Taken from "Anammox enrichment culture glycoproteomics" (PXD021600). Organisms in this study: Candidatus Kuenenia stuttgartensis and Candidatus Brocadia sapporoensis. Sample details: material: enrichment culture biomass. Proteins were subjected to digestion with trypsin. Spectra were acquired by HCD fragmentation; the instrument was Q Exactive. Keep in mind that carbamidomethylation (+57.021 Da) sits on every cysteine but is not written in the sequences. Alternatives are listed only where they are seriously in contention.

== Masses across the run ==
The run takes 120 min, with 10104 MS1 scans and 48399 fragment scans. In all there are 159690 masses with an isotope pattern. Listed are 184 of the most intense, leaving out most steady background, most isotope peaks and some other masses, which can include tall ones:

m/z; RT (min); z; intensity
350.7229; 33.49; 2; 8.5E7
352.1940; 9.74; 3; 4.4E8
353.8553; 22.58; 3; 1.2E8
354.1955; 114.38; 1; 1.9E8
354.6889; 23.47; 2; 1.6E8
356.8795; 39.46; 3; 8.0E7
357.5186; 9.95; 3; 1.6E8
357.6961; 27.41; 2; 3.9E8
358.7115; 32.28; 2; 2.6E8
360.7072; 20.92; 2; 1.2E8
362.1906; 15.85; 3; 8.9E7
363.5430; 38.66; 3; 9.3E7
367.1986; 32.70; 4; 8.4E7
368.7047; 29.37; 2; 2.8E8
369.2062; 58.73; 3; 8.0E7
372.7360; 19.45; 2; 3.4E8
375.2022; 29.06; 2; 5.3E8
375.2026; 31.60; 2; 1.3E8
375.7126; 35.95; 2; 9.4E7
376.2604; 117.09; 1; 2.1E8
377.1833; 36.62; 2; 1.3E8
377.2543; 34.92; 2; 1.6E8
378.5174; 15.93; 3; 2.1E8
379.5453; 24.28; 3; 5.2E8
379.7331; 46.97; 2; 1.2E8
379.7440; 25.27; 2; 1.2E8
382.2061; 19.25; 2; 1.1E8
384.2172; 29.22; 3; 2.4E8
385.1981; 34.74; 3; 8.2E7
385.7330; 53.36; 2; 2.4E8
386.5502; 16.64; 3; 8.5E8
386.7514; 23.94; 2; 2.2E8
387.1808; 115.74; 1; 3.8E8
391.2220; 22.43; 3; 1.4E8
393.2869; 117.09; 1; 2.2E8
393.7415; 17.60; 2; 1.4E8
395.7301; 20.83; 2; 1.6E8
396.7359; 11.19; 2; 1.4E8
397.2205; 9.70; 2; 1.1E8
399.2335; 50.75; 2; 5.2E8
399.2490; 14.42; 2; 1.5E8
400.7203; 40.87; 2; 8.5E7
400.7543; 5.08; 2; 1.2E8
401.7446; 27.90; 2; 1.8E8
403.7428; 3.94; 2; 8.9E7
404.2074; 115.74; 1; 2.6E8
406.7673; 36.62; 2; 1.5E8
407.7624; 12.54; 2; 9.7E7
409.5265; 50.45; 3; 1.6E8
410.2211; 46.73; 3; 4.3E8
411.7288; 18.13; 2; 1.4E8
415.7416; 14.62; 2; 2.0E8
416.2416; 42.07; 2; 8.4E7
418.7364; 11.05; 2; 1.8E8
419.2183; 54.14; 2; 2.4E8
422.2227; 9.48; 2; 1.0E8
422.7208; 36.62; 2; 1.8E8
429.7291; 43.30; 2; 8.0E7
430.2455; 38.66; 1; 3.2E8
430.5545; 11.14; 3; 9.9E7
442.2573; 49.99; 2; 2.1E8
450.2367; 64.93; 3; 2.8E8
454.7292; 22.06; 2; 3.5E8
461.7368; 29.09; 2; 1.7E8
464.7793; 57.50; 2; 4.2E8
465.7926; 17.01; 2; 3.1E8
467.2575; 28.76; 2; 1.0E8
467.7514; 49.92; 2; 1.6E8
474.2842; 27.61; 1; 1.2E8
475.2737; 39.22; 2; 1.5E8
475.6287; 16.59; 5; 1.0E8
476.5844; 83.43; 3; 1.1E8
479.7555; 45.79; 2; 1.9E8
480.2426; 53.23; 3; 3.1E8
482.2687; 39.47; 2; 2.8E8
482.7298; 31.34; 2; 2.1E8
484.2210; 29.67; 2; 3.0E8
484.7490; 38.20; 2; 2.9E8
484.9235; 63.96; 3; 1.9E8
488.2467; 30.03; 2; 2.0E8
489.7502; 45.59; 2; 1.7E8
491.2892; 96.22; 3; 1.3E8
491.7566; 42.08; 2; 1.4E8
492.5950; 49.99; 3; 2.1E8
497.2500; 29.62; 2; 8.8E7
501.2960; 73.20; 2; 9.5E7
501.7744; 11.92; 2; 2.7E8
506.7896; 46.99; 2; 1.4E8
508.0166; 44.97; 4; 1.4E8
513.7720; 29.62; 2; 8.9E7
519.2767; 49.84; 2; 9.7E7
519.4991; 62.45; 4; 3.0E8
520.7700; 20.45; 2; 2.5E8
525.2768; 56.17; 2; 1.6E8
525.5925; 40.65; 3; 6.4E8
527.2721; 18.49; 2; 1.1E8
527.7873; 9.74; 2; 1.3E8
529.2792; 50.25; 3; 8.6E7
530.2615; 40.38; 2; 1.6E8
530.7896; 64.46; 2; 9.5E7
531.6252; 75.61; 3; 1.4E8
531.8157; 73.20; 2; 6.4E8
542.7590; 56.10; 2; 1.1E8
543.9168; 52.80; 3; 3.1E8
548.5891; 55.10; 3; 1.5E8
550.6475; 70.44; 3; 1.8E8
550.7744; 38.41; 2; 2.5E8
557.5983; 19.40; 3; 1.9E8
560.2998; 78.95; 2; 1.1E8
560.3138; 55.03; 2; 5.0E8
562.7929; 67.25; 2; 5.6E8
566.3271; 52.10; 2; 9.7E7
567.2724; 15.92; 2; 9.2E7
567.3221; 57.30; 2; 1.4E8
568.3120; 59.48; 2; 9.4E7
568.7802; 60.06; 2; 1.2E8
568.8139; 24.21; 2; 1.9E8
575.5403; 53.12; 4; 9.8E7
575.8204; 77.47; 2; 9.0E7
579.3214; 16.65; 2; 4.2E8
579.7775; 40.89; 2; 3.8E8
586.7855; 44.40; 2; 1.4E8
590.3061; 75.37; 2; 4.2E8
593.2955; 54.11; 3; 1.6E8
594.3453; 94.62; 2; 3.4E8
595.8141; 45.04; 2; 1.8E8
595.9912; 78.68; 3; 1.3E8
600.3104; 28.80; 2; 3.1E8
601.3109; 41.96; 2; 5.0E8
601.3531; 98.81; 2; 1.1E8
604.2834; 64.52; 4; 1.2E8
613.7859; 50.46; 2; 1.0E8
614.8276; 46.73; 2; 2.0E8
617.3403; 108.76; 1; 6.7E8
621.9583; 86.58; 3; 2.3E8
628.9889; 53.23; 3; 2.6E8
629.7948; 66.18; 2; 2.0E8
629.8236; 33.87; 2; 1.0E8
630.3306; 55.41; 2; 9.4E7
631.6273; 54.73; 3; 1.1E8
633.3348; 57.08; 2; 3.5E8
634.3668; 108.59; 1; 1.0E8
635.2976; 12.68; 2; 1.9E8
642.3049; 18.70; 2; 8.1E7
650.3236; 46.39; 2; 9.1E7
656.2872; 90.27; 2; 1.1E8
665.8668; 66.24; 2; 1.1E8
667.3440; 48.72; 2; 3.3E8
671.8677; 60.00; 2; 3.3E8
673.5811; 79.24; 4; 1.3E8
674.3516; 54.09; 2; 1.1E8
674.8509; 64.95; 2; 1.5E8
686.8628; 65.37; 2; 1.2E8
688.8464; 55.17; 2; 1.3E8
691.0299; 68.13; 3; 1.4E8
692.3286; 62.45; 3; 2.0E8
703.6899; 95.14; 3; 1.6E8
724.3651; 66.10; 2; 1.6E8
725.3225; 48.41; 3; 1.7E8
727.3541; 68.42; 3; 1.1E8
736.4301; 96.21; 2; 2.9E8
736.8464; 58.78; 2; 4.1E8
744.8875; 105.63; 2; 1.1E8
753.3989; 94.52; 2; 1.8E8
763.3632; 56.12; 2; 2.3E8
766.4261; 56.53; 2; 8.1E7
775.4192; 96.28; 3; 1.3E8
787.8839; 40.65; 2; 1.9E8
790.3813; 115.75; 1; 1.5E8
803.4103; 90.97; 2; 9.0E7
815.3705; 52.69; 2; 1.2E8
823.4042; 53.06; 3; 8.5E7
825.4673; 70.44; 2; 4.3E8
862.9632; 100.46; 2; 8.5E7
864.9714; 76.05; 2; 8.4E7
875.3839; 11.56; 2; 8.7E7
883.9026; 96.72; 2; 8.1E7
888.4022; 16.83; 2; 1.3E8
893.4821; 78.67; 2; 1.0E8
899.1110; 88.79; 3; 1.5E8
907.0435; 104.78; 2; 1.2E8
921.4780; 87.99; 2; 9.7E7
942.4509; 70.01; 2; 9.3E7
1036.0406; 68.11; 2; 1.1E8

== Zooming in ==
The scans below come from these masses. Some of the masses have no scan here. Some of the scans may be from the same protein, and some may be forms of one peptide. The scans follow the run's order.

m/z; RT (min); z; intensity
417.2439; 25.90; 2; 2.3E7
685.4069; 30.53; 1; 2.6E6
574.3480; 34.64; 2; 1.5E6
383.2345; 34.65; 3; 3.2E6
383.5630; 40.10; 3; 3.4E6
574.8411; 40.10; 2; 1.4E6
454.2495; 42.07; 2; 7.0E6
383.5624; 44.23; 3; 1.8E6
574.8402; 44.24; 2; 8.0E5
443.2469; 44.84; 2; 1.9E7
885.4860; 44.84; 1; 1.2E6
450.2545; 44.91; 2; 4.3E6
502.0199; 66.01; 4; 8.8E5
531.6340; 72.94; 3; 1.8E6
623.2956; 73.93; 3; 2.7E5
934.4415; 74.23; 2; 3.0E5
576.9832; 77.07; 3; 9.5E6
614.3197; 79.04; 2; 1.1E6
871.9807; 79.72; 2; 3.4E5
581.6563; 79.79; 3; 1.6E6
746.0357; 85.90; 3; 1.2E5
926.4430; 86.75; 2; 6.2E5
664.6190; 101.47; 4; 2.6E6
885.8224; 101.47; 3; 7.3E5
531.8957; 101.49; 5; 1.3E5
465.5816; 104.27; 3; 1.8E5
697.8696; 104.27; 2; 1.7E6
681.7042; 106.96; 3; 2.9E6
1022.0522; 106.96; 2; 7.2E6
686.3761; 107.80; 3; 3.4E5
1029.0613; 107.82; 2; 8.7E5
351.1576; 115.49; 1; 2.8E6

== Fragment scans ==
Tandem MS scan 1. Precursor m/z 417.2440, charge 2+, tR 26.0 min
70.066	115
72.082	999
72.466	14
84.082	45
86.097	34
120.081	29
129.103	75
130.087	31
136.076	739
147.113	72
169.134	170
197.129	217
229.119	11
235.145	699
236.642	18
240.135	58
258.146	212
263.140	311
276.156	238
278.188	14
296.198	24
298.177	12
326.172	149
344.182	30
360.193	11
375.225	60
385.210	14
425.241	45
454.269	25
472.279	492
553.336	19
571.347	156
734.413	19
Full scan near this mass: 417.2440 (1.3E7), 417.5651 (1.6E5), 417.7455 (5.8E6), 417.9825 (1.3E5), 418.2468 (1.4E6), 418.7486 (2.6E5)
Proposed peptide: VYVPVEK
Estimated probability: 99%
Protein: Strongly similar to cd1 nitrite reductase NirS (nirS, Q1Q4F5, Kuenenia stuttgartiensis)
Fragment matches:
ion	m/z
y1	147.113
y2	276.156
y3	375.225
y4	472.279
y4(2+)	236.642
y5	571.347
y6	734.413
b2	263.140
y1-H2O	129.103
y1-NH3	130.087
y2-H2O	258.146
y4-H2O	454.269
y5-H2O	553.336
a2	235.145
int VP-CO	169.134
int VP	197.129
int VE	229.119
int VPV	296.198
int PVE	326.172
int YVP	360.193
int VPVE	425.241
P immonium	70.066
V immonium	72.082
K-NH3 immonium	84.082
Y immonium	136.076

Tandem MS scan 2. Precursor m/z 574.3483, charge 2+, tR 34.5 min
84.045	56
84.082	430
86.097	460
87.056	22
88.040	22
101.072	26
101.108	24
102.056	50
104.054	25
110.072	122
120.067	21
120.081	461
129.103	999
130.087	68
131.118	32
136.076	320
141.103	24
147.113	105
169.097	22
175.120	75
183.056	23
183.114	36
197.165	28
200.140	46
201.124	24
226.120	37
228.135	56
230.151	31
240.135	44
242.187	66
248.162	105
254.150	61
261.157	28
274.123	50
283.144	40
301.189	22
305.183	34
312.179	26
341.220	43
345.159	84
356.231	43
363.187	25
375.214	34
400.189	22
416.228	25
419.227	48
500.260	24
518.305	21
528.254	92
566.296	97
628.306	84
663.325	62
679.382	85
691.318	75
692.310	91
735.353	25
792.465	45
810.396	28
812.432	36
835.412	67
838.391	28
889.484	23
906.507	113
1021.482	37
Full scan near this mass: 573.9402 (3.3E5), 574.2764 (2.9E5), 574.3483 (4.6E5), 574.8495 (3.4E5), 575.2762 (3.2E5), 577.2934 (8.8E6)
Proposed peptide: LKNIIFNGTK
Estimated probability: 99%
Protein: Strongly similar to cd1 nitrite reductase NirS (nirS, Q1Q4F5, Kuenenia stuttgartiensis)
Fragment matches:
ion	m/z
y1	147.113
y2	248.162
y3	305.183
y4	419.227
y5	566.296
y6	679.382
y7	792.465
y8	906.507
b2	242.187
b3	356.231
y1-H2O	129.103
y1-NH3	130.087
y2-H2O	230.151
y8-NH3	889.484
int NII	341.220
K-NH3 immonium	84.082
L/I immonium	86.097
N immonium	87.056
K immonium	101.108
F immonium	120.081
Apparently also in the isolation window: NREQYFFDEKDTK/3 at m/z 573.94, with y3 363.187, b4 528.254, b5 691.318, y6 735.353, b6 838.391

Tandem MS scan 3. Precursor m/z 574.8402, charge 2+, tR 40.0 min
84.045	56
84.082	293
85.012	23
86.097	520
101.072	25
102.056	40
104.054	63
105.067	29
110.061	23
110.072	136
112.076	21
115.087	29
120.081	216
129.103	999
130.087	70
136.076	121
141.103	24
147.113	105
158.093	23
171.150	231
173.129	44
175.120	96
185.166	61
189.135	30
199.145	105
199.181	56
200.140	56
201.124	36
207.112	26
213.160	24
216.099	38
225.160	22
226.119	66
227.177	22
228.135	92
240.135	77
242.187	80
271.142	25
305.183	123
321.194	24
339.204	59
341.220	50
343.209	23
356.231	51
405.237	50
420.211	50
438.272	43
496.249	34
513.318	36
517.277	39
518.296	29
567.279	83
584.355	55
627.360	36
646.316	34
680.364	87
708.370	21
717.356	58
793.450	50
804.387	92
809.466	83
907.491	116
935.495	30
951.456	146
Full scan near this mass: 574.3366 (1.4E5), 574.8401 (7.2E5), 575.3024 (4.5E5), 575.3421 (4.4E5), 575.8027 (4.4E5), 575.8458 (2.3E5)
Against scan 2, the neutral mass is about 0.98 Da heavier. Shared peaks include scan 2's b2, b3, y1 and y3. Moved by the same mass: that scan's y4 to 420.211, y5 to 567.279, y6 to 680.364, y7 to 793.450, y8 to 907.491.
Proposed peptide: LKNIIFN(+0.98)GTK
Estimated probability: 99%
Protein: Strongly similar to cd1 nitrite reductase NirS (nirS, Q1Q4F5, Kuenenia stuttgartiensis)
Fragment matches:
ion	m/z
y1	147.113
y3	305.183
y4	420.211
y5	567.279
y6	680.364
y7	793.450
y8	907.491
y9(2+)	518.296
b2	242.187
b3	356.231
y1-H2O	129.103
y1-NH3	130.087
b2-NH3	225.160
b3-NH3	339.204
int NII	341.220
K-NH3 immonium	84.082
L/I immonium	86.097
F immonium	120.081

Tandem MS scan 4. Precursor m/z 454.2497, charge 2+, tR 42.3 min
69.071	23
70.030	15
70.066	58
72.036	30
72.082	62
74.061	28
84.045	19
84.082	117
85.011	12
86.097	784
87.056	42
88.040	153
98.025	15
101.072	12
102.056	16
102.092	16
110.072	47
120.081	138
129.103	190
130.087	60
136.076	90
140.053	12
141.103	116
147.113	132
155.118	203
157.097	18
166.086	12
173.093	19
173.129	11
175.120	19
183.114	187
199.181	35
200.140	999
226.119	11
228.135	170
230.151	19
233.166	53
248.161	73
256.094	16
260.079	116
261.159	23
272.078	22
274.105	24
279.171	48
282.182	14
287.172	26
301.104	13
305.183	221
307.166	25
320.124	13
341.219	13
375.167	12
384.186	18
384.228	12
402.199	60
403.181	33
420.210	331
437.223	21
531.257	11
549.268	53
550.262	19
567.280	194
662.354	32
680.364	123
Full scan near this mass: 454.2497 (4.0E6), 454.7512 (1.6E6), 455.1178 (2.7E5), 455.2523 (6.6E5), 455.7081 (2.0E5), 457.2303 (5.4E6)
Relative to scan 3, the neutral mass is about 241.18 Da lighter. The peaks in common include that scan's y1, y3, y4, y5 and y6.
Proposed peptide: NIIFN(+0.98)GTK
Estimated probability: 99%
Protein: Strongly similar to cd1 nitrite reductase NirS (nirS, Q1Q4F5, Kuenenia stuttgartiensis)
Fragment matches:
ion	m/z
y1	147.113
y2	248.161
y3	305.183
y4	420.210
y5	567.280
y6	680.364
b2	228.135
b3	341.219
y1-H2O	129.103
y1-NH3	130.087
y2-H2O	230.151
y3-H2O	287.172
y4-H2O	402.199
y4-NH3	403.181
y5-H2O	549.268
y6-H2O	662.354
a1	87.056
a2	200.140
int IF-CO	233.166
int N(+0.98)GT-H2O	256.094
int IF	261.159
int N(+0.98)GT	274.105
int FN(+0.98)G	320.124
T immonium	74.061
K-NH3 immonium	84.082
L/I immonium	86.097
F immonium	120.081

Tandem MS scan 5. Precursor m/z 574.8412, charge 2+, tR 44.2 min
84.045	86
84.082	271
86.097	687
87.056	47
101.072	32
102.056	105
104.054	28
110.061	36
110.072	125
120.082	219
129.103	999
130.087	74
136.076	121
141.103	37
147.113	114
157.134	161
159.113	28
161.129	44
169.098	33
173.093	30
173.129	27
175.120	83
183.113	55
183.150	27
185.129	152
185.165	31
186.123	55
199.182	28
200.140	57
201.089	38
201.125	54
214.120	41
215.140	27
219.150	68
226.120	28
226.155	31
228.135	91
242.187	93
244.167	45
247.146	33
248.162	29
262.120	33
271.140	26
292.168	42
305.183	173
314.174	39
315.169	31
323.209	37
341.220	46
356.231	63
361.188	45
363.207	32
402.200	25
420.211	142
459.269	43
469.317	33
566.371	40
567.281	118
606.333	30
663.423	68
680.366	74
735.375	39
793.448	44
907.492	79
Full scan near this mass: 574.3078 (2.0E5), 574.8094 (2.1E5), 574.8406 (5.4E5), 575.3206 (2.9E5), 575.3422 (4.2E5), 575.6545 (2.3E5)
The same precursor as scan 3, but 4 min later. Shared peaks include that scan's b3, y1, y3, y4, y5, y6, y7 and y8.
Proposed peptide: LKNIIFN(+0.98)GTK
Estimated probability: 99%
Protein: Strongly similar to cd1 nitrite reductase NirS (nirS, Q1Q4F5, Kuenenia stuttgartiensis)
Fragment matches:
ion	m/z
y1	147.113
y2	248.162
y3	305.183
y4	420.211
y5	567.281
y6	680.366
y7	793.448
y8	907.492
b2	242.187
b3	356.231
b4	469.317
y1-H2O	129.103
y1-NH3	130.087
y4-H2O	402.200
int NII	341.220
K-NH3 immonium	84.082
L/I immonium	86.097
N immonium	87.056
F immonium	120.082

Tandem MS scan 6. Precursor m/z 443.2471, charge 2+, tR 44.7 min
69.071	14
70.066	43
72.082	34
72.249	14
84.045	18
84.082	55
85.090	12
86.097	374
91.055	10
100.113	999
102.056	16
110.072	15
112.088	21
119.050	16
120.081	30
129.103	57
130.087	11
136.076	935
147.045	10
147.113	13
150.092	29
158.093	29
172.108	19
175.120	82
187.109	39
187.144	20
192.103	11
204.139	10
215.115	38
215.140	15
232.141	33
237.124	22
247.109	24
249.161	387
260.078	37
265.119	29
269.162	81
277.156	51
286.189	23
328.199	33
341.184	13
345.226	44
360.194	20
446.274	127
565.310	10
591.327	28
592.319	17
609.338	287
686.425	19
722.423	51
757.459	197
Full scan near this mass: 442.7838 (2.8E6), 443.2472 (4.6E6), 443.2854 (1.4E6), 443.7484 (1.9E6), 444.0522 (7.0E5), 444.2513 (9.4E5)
Proposed peptide: YLYTIGR
Estimated probability: 99%
Protein: Strongly similar to cd1 nitrite reductase NirS (nirS, Q1Q4F5, Kuenenia stuttgartiensis)
Fragment matches:
ion	m/z
y1	175.120
y2	232.141
y3	345.226
y4	446.274
y5	609.338
y6	722.423
b2	277.156
y1-NH3	158.093
y2-NH3	215.115
y3-NH3	328.199
y5-H2O	591.327
a2	249.161
int TI-CO	187.144
int TI	215.140
int YT-CO	237.124
int YT-H2O	247.109
int YT	265.119
L/I immonium	86.097
R-NH3 immonium	112.088
Y immonium	136.076

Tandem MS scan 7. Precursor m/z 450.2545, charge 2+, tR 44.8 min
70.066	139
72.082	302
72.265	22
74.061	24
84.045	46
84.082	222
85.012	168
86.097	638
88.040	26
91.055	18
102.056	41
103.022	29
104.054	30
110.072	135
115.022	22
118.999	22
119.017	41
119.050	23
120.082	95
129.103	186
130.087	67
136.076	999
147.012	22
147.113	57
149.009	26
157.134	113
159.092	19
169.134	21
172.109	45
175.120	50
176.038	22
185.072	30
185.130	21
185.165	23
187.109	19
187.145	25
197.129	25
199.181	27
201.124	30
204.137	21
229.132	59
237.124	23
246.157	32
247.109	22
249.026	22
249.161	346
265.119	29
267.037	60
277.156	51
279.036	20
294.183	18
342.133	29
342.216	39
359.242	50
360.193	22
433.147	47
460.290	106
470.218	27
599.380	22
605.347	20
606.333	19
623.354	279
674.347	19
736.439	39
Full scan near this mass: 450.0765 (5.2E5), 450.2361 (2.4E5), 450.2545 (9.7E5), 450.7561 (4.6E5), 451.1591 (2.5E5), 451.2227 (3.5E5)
Against scan 6, the neutral mass is about 14.01 Da heavier. The peaks in common include scan 6's b2. Shifted by that mass: that scan's y2 to 246.157, y3 to 359.242, y4 to 460.290, y5 to 623.354, y6 to 736.439.
Proposed peptide: YLYTIGR(+14.02)
Estimated probability: 80%
Competing matches: something else, 20%
Protein: Strongly similar to cd1 nitrite reductase NirS (nirS, Q1Q4F5, Kuenenia stuttgartiensis), if the peptide is right
Fragment matches:
ion	m/z
y2	246.157
y3	359.242
y4	460.290
y5	623.354
y6	736.439
b2	277.156
y1-NH3	172.109
y2-NH3	229.132
y3-NH3	342.216
y5-H2O	605.347
y5-NH3	606.333
a2	249.161
int YT-CO	237.124
int YT-H2O	247.109
int YT	265.119
T immonium	74.061
L/I immonium	86.097
Y immonium	136.076

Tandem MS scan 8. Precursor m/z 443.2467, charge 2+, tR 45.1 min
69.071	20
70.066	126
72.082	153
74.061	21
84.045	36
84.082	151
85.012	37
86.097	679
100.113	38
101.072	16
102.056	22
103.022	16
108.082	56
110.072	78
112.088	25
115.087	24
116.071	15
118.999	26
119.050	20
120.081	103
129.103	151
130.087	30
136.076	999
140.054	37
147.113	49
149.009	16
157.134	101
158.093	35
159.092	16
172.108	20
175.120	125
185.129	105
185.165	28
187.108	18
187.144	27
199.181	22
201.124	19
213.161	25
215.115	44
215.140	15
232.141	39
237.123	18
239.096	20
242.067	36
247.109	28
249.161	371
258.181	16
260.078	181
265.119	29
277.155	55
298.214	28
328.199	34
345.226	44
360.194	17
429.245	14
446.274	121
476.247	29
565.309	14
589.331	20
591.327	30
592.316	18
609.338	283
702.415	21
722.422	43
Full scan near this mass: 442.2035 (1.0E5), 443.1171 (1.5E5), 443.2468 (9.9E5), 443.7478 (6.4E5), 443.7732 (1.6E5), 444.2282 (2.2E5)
Same precursor as scan 6 and at about the same time. The peaks in common include that scan's b2, y1, y2, y3, y4, y5 and y6.
Proposed peptide: YLYTIGR
Estimated probability: 99%
Protein: Strongly similar to cd1 nitrite reductase NirS (nirS, Q1Q4F5, Kuenenia stuttgartiensis)
Fragment matches:
ion	m/z
y1	175.120
y2	232.141
y3	345.226
y4	446.274
y5	609.338
y6	722.422
b2	277.155
y1-NH3	158.093
y2-NH3	215.115
y3-NH3	328.199
y4-NH3	429.245
y5-H2O	591.327
y5-NH3	592.316
a2	249.161
int TI-CO	187.144
int TI	215.140
int YT-CO	237.123
int YT-H2O	247.109
int YT	265.119
T immonium	74.061
L/I immonium	86.097
R-NH3 immonium	112.088
Y immonium	136.076

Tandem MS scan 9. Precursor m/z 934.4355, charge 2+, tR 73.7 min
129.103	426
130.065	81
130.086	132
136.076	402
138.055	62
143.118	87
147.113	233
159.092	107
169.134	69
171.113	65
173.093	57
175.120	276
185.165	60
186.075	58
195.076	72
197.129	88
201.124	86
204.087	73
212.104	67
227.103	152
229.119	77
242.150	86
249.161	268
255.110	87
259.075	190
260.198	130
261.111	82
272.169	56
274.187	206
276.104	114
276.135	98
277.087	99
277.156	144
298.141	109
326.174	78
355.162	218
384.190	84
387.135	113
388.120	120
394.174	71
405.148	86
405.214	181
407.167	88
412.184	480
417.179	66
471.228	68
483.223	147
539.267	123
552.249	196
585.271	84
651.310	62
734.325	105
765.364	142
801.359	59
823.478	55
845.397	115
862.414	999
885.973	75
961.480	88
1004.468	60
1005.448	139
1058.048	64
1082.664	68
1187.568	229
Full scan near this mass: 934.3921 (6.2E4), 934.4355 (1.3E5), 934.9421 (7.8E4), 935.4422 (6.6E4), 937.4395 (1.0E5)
Proposed peptide: YIQM(+15.99)EPEVPPEFNMK
Estimated probability: 99%
Protein: Strongly similar to cd1 nitrite reductase NirS (nirS, Q1Q4F5, Kuenenia stuttgartiensis)
Fragment matches:
ion	m/z
y1	147.113
y4	539.267
y6	765.364
y7	862.414
y8	961.480
y10	1187.568
b2	277.156
b3	405.214
b4	552.249
y1-H2O	129.103
y1-NH3	130.086
y7-NH3	845.397
a2	249.161
int PEV	326.174
int QM(+15.99)E-H2O	387.135
int QM(+15.99)E	405.148
int PPEF	471.228
int PPEFN	585.271
Y immonium	136.076

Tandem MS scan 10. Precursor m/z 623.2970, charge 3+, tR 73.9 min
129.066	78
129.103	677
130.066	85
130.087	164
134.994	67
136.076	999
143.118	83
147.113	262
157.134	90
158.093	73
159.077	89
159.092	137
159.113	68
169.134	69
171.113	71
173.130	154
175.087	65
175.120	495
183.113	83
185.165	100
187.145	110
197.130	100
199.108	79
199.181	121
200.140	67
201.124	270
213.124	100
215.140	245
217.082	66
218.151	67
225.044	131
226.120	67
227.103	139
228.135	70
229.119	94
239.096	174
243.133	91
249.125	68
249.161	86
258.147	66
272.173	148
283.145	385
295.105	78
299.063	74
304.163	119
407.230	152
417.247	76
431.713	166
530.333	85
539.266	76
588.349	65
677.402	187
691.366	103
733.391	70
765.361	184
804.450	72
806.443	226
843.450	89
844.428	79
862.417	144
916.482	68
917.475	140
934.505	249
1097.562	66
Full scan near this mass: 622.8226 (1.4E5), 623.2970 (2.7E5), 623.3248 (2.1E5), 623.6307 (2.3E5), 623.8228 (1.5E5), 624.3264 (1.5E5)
The same neutral mass as scan 9, at another charge and at about the same time. Shared peaks include that scan's y1, y4, y6 and y7.
Proposed peptide: YIQM(+15.99)EPEVPPEFNMK
Estimated probability: 90%
Protein: Strongly similar to cd1 nitrite reductase NirS (nirS, Q1Q4F5, Kuenenia stuttgartiensis)
Fragment matches:
ion	m/z
y1	147.113
y4	539.266
y6	765.361
y7	862.417
y7(2+)	431.713
y1-H2O	129.103
y1-NH3	130.087
a2	249.161
Y immonium	136.076

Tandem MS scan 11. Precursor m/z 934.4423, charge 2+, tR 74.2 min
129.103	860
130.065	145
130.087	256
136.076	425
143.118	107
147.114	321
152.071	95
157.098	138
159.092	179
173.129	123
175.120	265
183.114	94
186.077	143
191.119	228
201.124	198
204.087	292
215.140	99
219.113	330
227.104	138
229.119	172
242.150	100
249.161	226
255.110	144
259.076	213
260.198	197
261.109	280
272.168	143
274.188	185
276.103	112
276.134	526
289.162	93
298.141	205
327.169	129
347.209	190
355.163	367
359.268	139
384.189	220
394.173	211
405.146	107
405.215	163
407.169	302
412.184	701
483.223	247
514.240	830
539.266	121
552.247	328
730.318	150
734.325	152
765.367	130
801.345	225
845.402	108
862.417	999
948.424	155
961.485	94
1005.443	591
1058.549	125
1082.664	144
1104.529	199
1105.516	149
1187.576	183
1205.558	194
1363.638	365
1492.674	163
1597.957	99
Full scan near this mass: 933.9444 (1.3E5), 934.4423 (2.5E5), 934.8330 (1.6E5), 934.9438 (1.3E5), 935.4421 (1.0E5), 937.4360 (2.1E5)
Same neutral mass as scan 10, at another charge and at about the same time. Shared peaks include scan 10's y1, y4, y6 and y7.
Proposed peptide: YIQM(+15.99)EPEVPPEFNMK
Estimated probability: 99%
Protein: Strongly similar to cd1 nitrite reductase NirS (nirS, Q1Q4F5, Kuenenia stuttgartiensis)
Fragment matches:
ion	m/z
y1	147.114
y4	539.266
y6	765.367
y7	862.417
y8	961.485
y10	1187.576
b3	405.215
b4	552.247
y1-H2O	129.103
y1-NH3	130.087
a2	249.161
int QM(+15.99)E	405.146
Y immonium	136.076

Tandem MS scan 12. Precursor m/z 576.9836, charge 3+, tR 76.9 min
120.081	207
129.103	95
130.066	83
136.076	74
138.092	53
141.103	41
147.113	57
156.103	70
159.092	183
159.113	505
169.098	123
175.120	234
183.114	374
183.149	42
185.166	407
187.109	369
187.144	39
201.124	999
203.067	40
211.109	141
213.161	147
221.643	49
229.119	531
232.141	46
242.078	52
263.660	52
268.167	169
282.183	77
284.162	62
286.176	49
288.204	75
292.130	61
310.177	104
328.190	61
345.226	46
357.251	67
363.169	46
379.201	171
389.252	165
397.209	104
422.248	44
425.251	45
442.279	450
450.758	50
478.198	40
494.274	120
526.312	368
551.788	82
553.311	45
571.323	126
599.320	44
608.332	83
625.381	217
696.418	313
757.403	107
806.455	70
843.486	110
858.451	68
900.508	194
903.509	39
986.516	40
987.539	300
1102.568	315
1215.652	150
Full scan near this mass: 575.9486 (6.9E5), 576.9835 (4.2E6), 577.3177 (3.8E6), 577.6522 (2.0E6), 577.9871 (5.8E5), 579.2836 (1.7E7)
Proposed peptide: EVVSVLDSGFAVHTLR
Estimated probability: 99%
Protein: Strongly similar to cd1 nitrite reductase NirS (nirS, Q1Q4F5, Kuenenia stuttgartiensis)
Fragment matches:
ion	m/z
y1	175.120
y2	288.204
y3	389.252
y4	526.312
y4(2+)	263.660
y5	625.381
y6	696.418
y7	843.486
y7(2+)	422.248
y8	900.508
y8(2+)	450.758
y9	987.539
y9(2+)	494.274
y10	1102.568
y10(2+)	551.788
y11	1215.652
y11(2+)	608.332
b2	229.119
b3	328.190
y11-H2O(2+)	599.320
b2-H2O	211.109
b3-H2O	310.177
b4-H2O	397.209
a2	201.124
int VS-CO	159.113
int VS-H2O	169.098
int VS	187.109
int DS	203.067
int VVS-H2O	268.167
int VVS	286.176
int SGF	292.130
int SGFA	363.169
F immonium	120.081
Apparently also in the isolation window: VISTIQTGATWEPLGR/3 at m/z 576.99, with b2 213.161, y2 232.141, y3 345.226, y4 442.279, y5 571.323, y6 757.403, y7 858.451

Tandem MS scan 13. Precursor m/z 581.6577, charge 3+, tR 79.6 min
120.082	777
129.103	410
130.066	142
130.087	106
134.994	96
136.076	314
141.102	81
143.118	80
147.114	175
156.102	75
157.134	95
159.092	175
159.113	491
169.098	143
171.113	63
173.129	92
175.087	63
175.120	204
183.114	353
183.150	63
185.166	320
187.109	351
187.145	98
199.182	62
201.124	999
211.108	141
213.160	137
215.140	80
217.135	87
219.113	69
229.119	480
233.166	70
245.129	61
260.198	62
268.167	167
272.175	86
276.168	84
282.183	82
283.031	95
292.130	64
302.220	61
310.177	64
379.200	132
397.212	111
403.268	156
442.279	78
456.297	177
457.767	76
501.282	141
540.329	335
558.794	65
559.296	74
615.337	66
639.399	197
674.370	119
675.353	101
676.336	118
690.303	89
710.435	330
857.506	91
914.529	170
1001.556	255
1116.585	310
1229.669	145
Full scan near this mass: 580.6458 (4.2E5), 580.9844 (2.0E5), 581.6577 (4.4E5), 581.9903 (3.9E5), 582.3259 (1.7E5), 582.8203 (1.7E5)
Proposed peptide: EVVSVLDSGFAVHTLR(+14.02)
Estimated probability: 50%
Competing matches: something else, 50%
Protein: Strongly similar to cd1 nitrite reductase NirS (nirS, Q1Q4F5, Kuenenia stuttgartiensis), if the peptide is right
Fragment matches:
ion	m/z
y2	302.220
y3	403.268
y4	540.329
y5	639.399
y6	710.435
y7	857.506
y8	914.529
y8(2+)	457.767
y9	1001.556
y9(2+)	501.282
y10	1116.585
y10(2+)	558.794
y11	1229.669
y11(2+)	615.337
b2	229.119
b2-H2O	211.108
b3-H2O	310.177
b4-H2O	397.212
a2	201.124
int AV-CO	143.118
int VS-CO	159.113
int VS-H2O	169.098
int AV	171.113
int VL-CO	185.166
int VS	187.109
int TL-CO	187.145
int VL	213.160
int TL	215.140
int FA	219.113
int SGF	292.130
F immonium	120.082
y10(2+) 13C	559.296

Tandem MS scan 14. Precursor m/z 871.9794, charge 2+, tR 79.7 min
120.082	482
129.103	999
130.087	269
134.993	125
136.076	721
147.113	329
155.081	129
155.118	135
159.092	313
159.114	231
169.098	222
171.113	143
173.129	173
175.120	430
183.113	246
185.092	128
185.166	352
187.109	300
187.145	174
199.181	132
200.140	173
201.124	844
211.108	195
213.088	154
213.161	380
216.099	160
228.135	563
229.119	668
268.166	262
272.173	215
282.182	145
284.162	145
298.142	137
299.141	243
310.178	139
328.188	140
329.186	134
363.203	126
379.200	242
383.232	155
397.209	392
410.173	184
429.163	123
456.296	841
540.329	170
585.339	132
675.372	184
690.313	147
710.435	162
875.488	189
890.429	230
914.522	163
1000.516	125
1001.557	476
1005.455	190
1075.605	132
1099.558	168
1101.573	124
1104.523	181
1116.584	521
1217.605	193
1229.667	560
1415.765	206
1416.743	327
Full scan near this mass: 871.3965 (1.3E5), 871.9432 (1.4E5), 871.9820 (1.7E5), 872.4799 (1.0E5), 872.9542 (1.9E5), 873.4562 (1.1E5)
Proposed peptide: none found

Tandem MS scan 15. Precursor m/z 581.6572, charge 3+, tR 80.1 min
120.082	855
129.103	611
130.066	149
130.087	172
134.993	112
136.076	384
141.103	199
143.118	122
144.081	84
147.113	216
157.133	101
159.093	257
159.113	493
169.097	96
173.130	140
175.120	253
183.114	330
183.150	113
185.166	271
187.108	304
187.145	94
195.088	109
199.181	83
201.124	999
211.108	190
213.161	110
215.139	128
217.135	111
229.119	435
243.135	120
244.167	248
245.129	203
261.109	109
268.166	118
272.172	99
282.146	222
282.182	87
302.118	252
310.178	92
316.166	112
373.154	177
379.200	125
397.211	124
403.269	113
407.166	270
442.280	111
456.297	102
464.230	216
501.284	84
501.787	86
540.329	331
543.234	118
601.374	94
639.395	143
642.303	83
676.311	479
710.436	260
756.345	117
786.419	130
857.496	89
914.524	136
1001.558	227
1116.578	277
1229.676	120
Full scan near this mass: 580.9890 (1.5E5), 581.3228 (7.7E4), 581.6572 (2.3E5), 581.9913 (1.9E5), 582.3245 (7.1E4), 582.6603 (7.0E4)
Proposed peptide: EVVSVLDSGFAVHTLR(+14.02)
Estimated probability: 40%
Competing matches: something else, 60%
Protein: Strongly similar to cd1 nitrite reductase NirS (nirS, Q1Q4F5, Kuenenia stuttgartiensis), if the peptide is right
Fragment matches:
ion	m/z
y3	403.269
y4	540.329
y5	639.395
y6	710.436
y7	857.496
y8	914.524
y9	1001.558
y9(2+)	501.284
y10	1116.578
y11	1229.676
b2	229.119
b2-H2O	211.108
b3-H2O	310.178
b4-H2O	397.211
a2	201.124
F immonium	120.082
y9(2+) 13C	501.787

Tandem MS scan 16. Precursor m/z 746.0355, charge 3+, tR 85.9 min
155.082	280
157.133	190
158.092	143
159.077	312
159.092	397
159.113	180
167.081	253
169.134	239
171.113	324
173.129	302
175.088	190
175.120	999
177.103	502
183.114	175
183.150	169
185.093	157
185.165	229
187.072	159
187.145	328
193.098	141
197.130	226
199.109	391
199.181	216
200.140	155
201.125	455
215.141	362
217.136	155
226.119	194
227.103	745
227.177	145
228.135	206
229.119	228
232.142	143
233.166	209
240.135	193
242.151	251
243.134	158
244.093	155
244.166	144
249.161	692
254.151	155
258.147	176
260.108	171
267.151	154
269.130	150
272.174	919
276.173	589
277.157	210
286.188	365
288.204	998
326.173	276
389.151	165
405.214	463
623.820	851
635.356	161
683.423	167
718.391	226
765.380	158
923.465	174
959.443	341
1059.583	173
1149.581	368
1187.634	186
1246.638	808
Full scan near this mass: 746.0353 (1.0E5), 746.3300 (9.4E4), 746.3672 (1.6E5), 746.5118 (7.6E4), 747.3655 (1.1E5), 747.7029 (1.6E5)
Proposed peptide: YIQMEPEVPPEFNMKDIR
Estimated probability: 90%
Protein: Strongly similar to cd1 nitrite reductase NirS (nirS, Q1Q4F5, Kuenenia stuttgartiensis)
Fragment matches:
ion	m/z
y1	175.120
y2	288.204
y9	1149.581
y10	1246.638
y10(2+)	623.820
b2	277.157
b3	405.214
y1-NH3	158.092
a2	249.161
int PEV	326.173
int QME	389.151

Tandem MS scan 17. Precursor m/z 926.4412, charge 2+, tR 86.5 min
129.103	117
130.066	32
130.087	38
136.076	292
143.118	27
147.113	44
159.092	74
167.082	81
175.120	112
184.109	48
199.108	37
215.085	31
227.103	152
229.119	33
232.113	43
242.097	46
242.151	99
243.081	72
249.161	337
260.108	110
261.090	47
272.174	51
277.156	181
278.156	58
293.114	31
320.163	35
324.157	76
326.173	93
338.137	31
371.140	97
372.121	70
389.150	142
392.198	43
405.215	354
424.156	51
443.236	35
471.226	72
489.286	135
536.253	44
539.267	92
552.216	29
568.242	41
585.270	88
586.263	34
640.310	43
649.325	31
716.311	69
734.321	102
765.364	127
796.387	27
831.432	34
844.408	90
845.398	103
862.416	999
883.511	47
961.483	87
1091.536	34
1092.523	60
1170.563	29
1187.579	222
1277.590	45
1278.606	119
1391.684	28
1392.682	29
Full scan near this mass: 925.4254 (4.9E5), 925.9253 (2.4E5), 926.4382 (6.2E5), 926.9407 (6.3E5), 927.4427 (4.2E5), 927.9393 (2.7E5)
Against scan 9, this peptide measures about 15.99 Da lighter. Recurring here: scan 9's b2, b3, y1, y4, y6, y7, y8 and y10. Moved by the same mass: that scan's b4 to 536.253.
Proposed peptide: YIQMEPEVPPEFNMK
Estimated probability: 99%
Protein: Strongly similar to cd1 nitrite reductase NirS (nirS, Q1Q4F5, Kuenenia stuttgartiensis)
Fragment matches:
ion	m/z
y1	147.113
y2	278.156
y3	392.198
y4	539.267
y6	765.364
y7	862.416
y8	961.483
y10	1187.579
b2	277.156
b3	405.215
b4	536.253
y1-H2O	129.103
y1-NH3	130.087
y7-H2O	844.408
y7-NH3	845.398
y10-NH3	1170.563
a2	249.161
int EP-CO	199.108
int EP	227.103
int EV	229.119
int QM-CO	232.113
int IQ	242.151
int ME-H2O	243.081
int QM	260.108
int ME	261.090
int PPE	324.157
int PEV	326.173
int QME-H2O	371.140
int QME	389.150
int PPEF	471.226
int PPEFN	585.270
int PEVPPE	649.325
int PPEFNM	716.311
Y immonium	136.076

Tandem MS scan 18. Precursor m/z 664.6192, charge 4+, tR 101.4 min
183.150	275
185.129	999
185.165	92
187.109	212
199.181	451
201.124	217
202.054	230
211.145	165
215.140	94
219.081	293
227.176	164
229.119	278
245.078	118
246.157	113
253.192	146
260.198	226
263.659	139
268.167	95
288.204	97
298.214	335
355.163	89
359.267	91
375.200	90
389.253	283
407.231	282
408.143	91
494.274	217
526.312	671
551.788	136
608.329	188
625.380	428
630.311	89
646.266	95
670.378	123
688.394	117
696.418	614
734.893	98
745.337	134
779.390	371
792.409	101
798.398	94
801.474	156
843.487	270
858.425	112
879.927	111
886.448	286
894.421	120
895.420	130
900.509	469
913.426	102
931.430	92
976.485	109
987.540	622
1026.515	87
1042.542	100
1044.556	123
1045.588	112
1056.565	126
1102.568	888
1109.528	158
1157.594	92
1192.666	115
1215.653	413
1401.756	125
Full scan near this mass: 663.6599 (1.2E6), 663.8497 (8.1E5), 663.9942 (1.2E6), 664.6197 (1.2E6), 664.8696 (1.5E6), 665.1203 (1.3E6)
Against scan 12, the neutral mass is about 926.52 Da heavier. The peaks in common include scan 12's y7, y8, y9, y9(2+), y10, y10(2+), y11 and y11(2+).
Proposed peptide: IAIIDGDTKEVVSVLDSGFAVHTLR
Estimated probability: 99%
Protein: Strongly similar to cd1 nitrite reductase NirS (nirS, Q1Q4F5, Kuenenia stuttgartiensis)
Fragment matches:
ion	m/z
y2	288.204
y3	389.253
y4	526.312
y4(2+)	263.659
y5	625.380
y6	696.418
y7	843.487
y8	900.509
y9	987.540
y9(2+)	494.274
y10	1102.568
y10(2+)	551.788
y11	1215.653
y11(2+)	608.329
y13	1401.756
b2	185.129
b3	298.214
b10	1056.565
int VS	187.109
int II-CO	199.181
int ID-CO	201.124
int TL	215.140
int II	227.176
int ID	229.119

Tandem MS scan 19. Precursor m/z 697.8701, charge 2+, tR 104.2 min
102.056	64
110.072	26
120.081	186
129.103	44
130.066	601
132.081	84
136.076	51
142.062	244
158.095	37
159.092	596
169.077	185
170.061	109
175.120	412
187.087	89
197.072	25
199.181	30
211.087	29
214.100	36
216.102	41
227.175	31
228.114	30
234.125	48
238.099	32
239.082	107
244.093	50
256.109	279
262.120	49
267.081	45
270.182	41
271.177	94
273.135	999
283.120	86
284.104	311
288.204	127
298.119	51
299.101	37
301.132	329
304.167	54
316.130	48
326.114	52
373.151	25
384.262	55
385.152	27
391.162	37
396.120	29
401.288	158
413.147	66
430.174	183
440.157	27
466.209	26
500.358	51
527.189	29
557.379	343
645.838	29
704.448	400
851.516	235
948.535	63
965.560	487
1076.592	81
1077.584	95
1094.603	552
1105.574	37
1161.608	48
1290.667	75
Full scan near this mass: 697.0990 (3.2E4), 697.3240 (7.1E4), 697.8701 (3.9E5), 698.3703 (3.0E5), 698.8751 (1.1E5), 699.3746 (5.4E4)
Proposed peptide: NWENFFGVILR
Estimated probability: 99%
Protein: Strongly similar to cd1 nitrite reductase NirS (nirS, Q1Q4F5, Kuenenia stuttgartiensis)
Fragment matches:
ion	m/z
y1	175.120
y2	288.204
y3	401.288
y4	500.358
y5	557.379
y6	704.448
y7	851.516
y8	965.560
y9	1094.603
b2	301.132
b3	430.174
y1-NH3	158.095
y2-NH3	271.177
y3-NH3	384.262
y8-NH3	948.535
y9-H2O	1076.592
y9-NH3	1077.584
b2-H2O	283.120
b2-NH3	284.104
b3-NH3	413.147
b4-NH3	527.189
a2	273.135
int IL-CO	199.181
int IL	227.175
int NF-CO	234.125
int EN	244.093
int NF	262.120
int GVI	270.182
int WE-H2O	298.119
int FGV	304.167
int WE	316.130
int ENF-H2O	373.151
int ENF	391.162
int NFFG	466.209
E immonium	102.056
F immonium	120.081
W immonium	159.092

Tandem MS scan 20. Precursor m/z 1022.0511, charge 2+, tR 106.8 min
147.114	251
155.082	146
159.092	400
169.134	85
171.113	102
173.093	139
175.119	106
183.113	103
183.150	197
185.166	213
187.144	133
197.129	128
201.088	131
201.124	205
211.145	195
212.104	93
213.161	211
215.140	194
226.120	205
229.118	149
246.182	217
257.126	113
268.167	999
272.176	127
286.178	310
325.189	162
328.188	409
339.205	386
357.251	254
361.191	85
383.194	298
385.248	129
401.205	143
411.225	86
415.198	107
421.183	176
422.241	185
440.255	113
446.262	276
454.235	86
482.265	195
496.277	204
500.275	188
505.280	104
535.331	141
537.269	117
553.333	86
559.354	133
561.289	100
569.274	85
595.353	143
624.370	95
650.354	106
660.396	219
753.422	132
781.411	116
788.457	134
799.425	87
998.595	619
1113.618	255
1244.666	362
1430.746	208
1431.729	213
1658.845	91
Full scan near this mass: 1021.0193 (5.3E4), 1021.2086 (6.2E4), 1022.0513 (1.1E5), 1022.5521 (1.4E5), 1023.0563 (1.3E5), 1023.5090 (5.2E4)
Proposed peptide: ATLVDLWMDPIQTIAEVK
Estimated probability: 99%
Protein: Strongly similar to cd1 nitrite reductase NirS (nirS, Q1Q4F5, Kuenenia stuttgartiensis)
Fragment matches:
ion	m/z
y1	147.114
y2	246.182
y4	446.262
y5	559.354
y6	660.396
y7	788.457
y9	998.595
y10	1113.618
y11	1244.666
y12	1430.746
y14	1658.845
b2	173.093
b3	286.178
b4	385.248
b5	500.275
b2-H2O	155.082
b3-H2O	268.167
b5-H2O	482.265
b6-H2O	595.353
a4	357.251
int PI-CO	183.150
int LV-CO	185.166
int TL-CO	187.144
int TL-H2O	197.129
int AE	201.088
int DL-CO	201.124
int PI	211.145
int LV	213.161
int TL	215.140
int DL	229.118
int LVD	328.188
int PIQ	339.205
int DLW	415.198
int PIQT	440.255
int DPIQ	454.235
W immonium	159.092

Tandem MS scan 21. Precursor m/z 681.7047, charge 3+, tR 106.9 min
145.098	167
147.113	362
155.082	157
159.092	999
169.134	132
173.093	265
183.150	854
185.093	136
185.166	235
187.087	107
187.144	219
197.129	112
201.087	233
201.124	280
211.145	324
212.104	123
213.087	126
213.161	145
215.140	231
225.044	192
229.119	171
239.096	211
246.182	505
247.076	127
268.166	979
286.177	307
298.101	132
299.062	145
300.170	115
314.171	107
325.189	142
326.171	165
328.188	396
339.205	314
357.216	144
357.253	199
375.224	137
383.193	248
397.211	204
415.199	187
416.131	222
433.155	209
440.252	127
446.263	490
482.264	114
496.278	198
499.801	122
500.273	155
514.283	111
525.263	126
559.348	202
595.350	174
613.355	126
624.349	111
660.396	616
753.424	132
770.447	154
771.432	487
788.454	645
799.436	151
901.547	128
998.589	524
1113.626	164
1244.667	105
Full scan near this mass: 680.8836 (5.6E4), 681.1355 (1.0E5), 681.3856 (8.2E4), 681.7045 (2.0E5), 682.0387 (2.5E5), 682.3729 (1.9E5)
The same neutral mass as scan 20, at another charge and at about the same time. Shared peaks include scan 20's y2, y4, y5, y6, y7, y9, y10 and y11.
Proposed peptide: ATLVDLWMDPIQTIAEVK
Estimated probability: 99%
Protein: Strongly similar to cd1 nitrite reductase NirS (nirS, Q1Q4F5, Kuenenia stuttgartiensis)
Fragment matches:
ion	m/z
y1	147.113
y2	246.182
y3	375.224
y4	446.263
y5	559.348
y6	660.396
y7	788.454
y8	901.547
y9	998.589
y9(2+)	499.801
y10	1113.626
y11	1244.667
b2	173.093
b3	286.177
b5	500.273
b6	613.355
b7	799.436
y3-H2O	357.216
y7-H2O	770.447
y7-NH3	771.432
b2-H2O	155.082
b3-H2O	268.166
b5-H2O	482.264
b6-H2O	595.350
a2	145.098
int PI-CO	183.150
int DP-CO	185.093
int LV-CO	185.166
int TL-CO	187.144
int TL-H2O	197.129
int AE	201.087
int DL-CO	201.124
int PI	211.145
int DP	213.087
int LV	213.161
int TL	215.140
int DL	229.119
int MD	247.076
int LW	300.170
int IAE	314.171
int DPI	326.171
int LVD	328.188
int PIQ	339.205
int DLW	415.199
int WMD	433.155
int PIQT	440.252
W immonium	159.092

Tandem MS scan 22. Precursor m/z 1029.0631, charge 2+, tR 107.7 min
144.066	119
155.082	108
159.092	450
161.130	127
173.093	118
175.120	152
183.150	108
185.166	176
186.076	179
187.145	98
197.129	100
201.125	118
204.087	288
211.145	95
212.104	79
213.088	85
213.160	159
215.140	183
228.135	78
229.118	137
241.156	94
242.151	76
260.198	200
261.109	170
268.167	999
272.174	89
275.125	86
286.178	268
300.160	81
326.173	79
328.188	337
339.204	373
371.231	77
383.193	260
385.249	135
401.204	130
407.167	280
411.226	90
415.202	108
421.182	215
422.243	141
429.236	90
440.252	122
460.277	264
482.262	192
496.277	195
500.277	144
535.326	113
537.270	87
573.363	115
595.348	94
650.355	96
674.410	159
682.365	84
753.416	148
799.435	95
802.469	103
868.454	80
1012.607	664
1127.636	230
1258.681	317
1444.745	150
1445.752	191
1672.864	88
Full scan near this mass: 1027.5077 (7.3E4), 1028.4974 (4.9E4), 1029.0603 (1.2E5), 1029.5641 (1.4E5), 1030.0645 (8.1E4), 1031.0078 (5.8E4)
Proposed peptide: unknown

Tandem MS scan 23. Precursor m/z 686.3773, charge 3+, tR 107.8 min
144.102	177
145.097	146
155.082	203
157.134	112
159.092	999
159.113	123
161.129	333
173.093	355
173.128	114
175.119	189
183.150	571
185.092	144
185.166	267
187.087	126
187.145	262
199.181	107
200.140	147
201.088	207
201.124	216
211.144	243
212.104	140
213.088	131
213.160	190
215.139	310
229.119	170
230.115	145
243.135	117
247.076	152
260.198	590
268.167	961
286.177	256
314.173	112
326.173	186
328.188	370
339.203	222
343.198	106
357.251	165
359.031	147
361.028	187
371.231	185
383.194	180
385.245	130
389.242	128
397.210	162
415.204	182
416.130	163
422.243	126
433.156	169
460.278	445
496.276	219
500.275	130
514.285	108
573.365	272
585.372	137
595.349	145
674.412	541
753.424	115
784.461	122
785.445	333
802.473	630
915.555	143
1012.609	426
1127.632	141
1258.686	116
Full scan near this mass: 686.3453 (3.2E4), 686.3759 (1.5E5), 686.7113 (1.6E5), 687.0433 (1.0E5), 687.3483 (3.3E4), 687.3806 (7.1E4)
Proposed peptide: not identified

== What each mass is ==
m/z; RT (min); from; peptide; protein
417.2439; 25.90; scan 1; VYVPVEK; nirS
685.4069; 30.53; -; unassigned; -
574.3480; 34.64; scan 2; LKNIIFNGTK; nirS
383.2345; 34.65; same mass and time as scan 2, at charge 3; LKNIIFNGTK; nirS
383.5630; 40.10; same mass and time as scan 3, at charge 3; LKNIIFN(+0.98)GTK; nirS
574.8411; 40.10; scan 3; LKNIIFN(+0.98)GTK; nirS
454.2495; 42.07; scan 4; NIIFN(+0.98)GTK; nirS
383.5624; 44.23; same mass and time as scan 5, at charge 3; LKNIIFN(+0.98)GTK; nirS
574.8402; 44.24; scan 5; LKNIIFN(+0.98)GTK; nirS
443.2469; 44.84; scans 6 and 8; YLYTIGR; nirS
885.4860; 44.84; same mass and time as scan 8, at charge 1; YLYTIGR; nirS
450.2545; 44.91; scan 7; YLYTIGR(+14.02) (uncertain); nirS, if the peptide is right
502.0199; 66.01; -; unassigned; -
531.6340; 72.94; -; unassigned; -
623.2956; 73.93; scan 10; YIQM(+15.99)EPEVPPEFNMK; nirS
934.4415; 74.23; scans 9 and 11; YIQM(+15.99)EPEVPPEFNMK; nirS
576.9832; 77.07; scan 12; EVVSVLDSGFAVHTLR; nirS
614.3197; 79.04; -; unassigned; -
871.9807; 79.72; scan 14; unassigned; -
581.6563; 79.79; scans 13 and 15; EVVSVLDSGFAVHTLR(+14.02) (only a guess); nirS, if the peptide is right
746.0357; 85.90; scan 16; YIQMEPEVPPEFNMKDIR; nirS
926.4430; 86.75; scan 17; YIQMEPEVPPEFNMK; nirS
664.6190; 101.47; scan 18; IAIIDGDTKEVVSVLDSGFAVHTLR; nirS
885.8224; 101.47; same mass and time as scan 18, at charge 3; IAIIDGDTKEVVSVLDSGFAVHTLR; nirS
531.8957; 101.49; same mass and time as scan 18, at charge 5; IAIIDGDTKEVVSVLDSGFAVHTLR; nirS
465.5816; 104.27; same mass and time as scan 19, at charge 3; NWENFFGVILR; nirS
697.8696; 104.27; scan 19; NWENFFGVILR; nirS
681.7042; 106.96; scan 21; ATLVDLWMDPIQTIAEVK; nirS
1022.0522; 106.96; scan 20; ATLVDLWMDPIQTIAEVK; nirS
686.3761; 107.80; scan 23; unassigned; -
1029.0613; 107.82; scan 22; unassigned; -
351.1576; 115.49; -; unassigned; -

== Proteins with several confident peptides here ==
- Scans 1, 2, 3, 4, 5, 6, 8, 9, 10, 11, 12, 16, 17, 18, 19, 20 and 21: 10 peptides of Strongly similar to cd1 nitrite reductase NirS (nirS, Q1Q4F5, Kuenenia stuttgartiensis). These scans cover residues 158-167, 191-208, 213-219, 229-239, 244-268, 275-281 and 285-302 of its 621 residues. Scans 7, 13 and 15 may belong here too.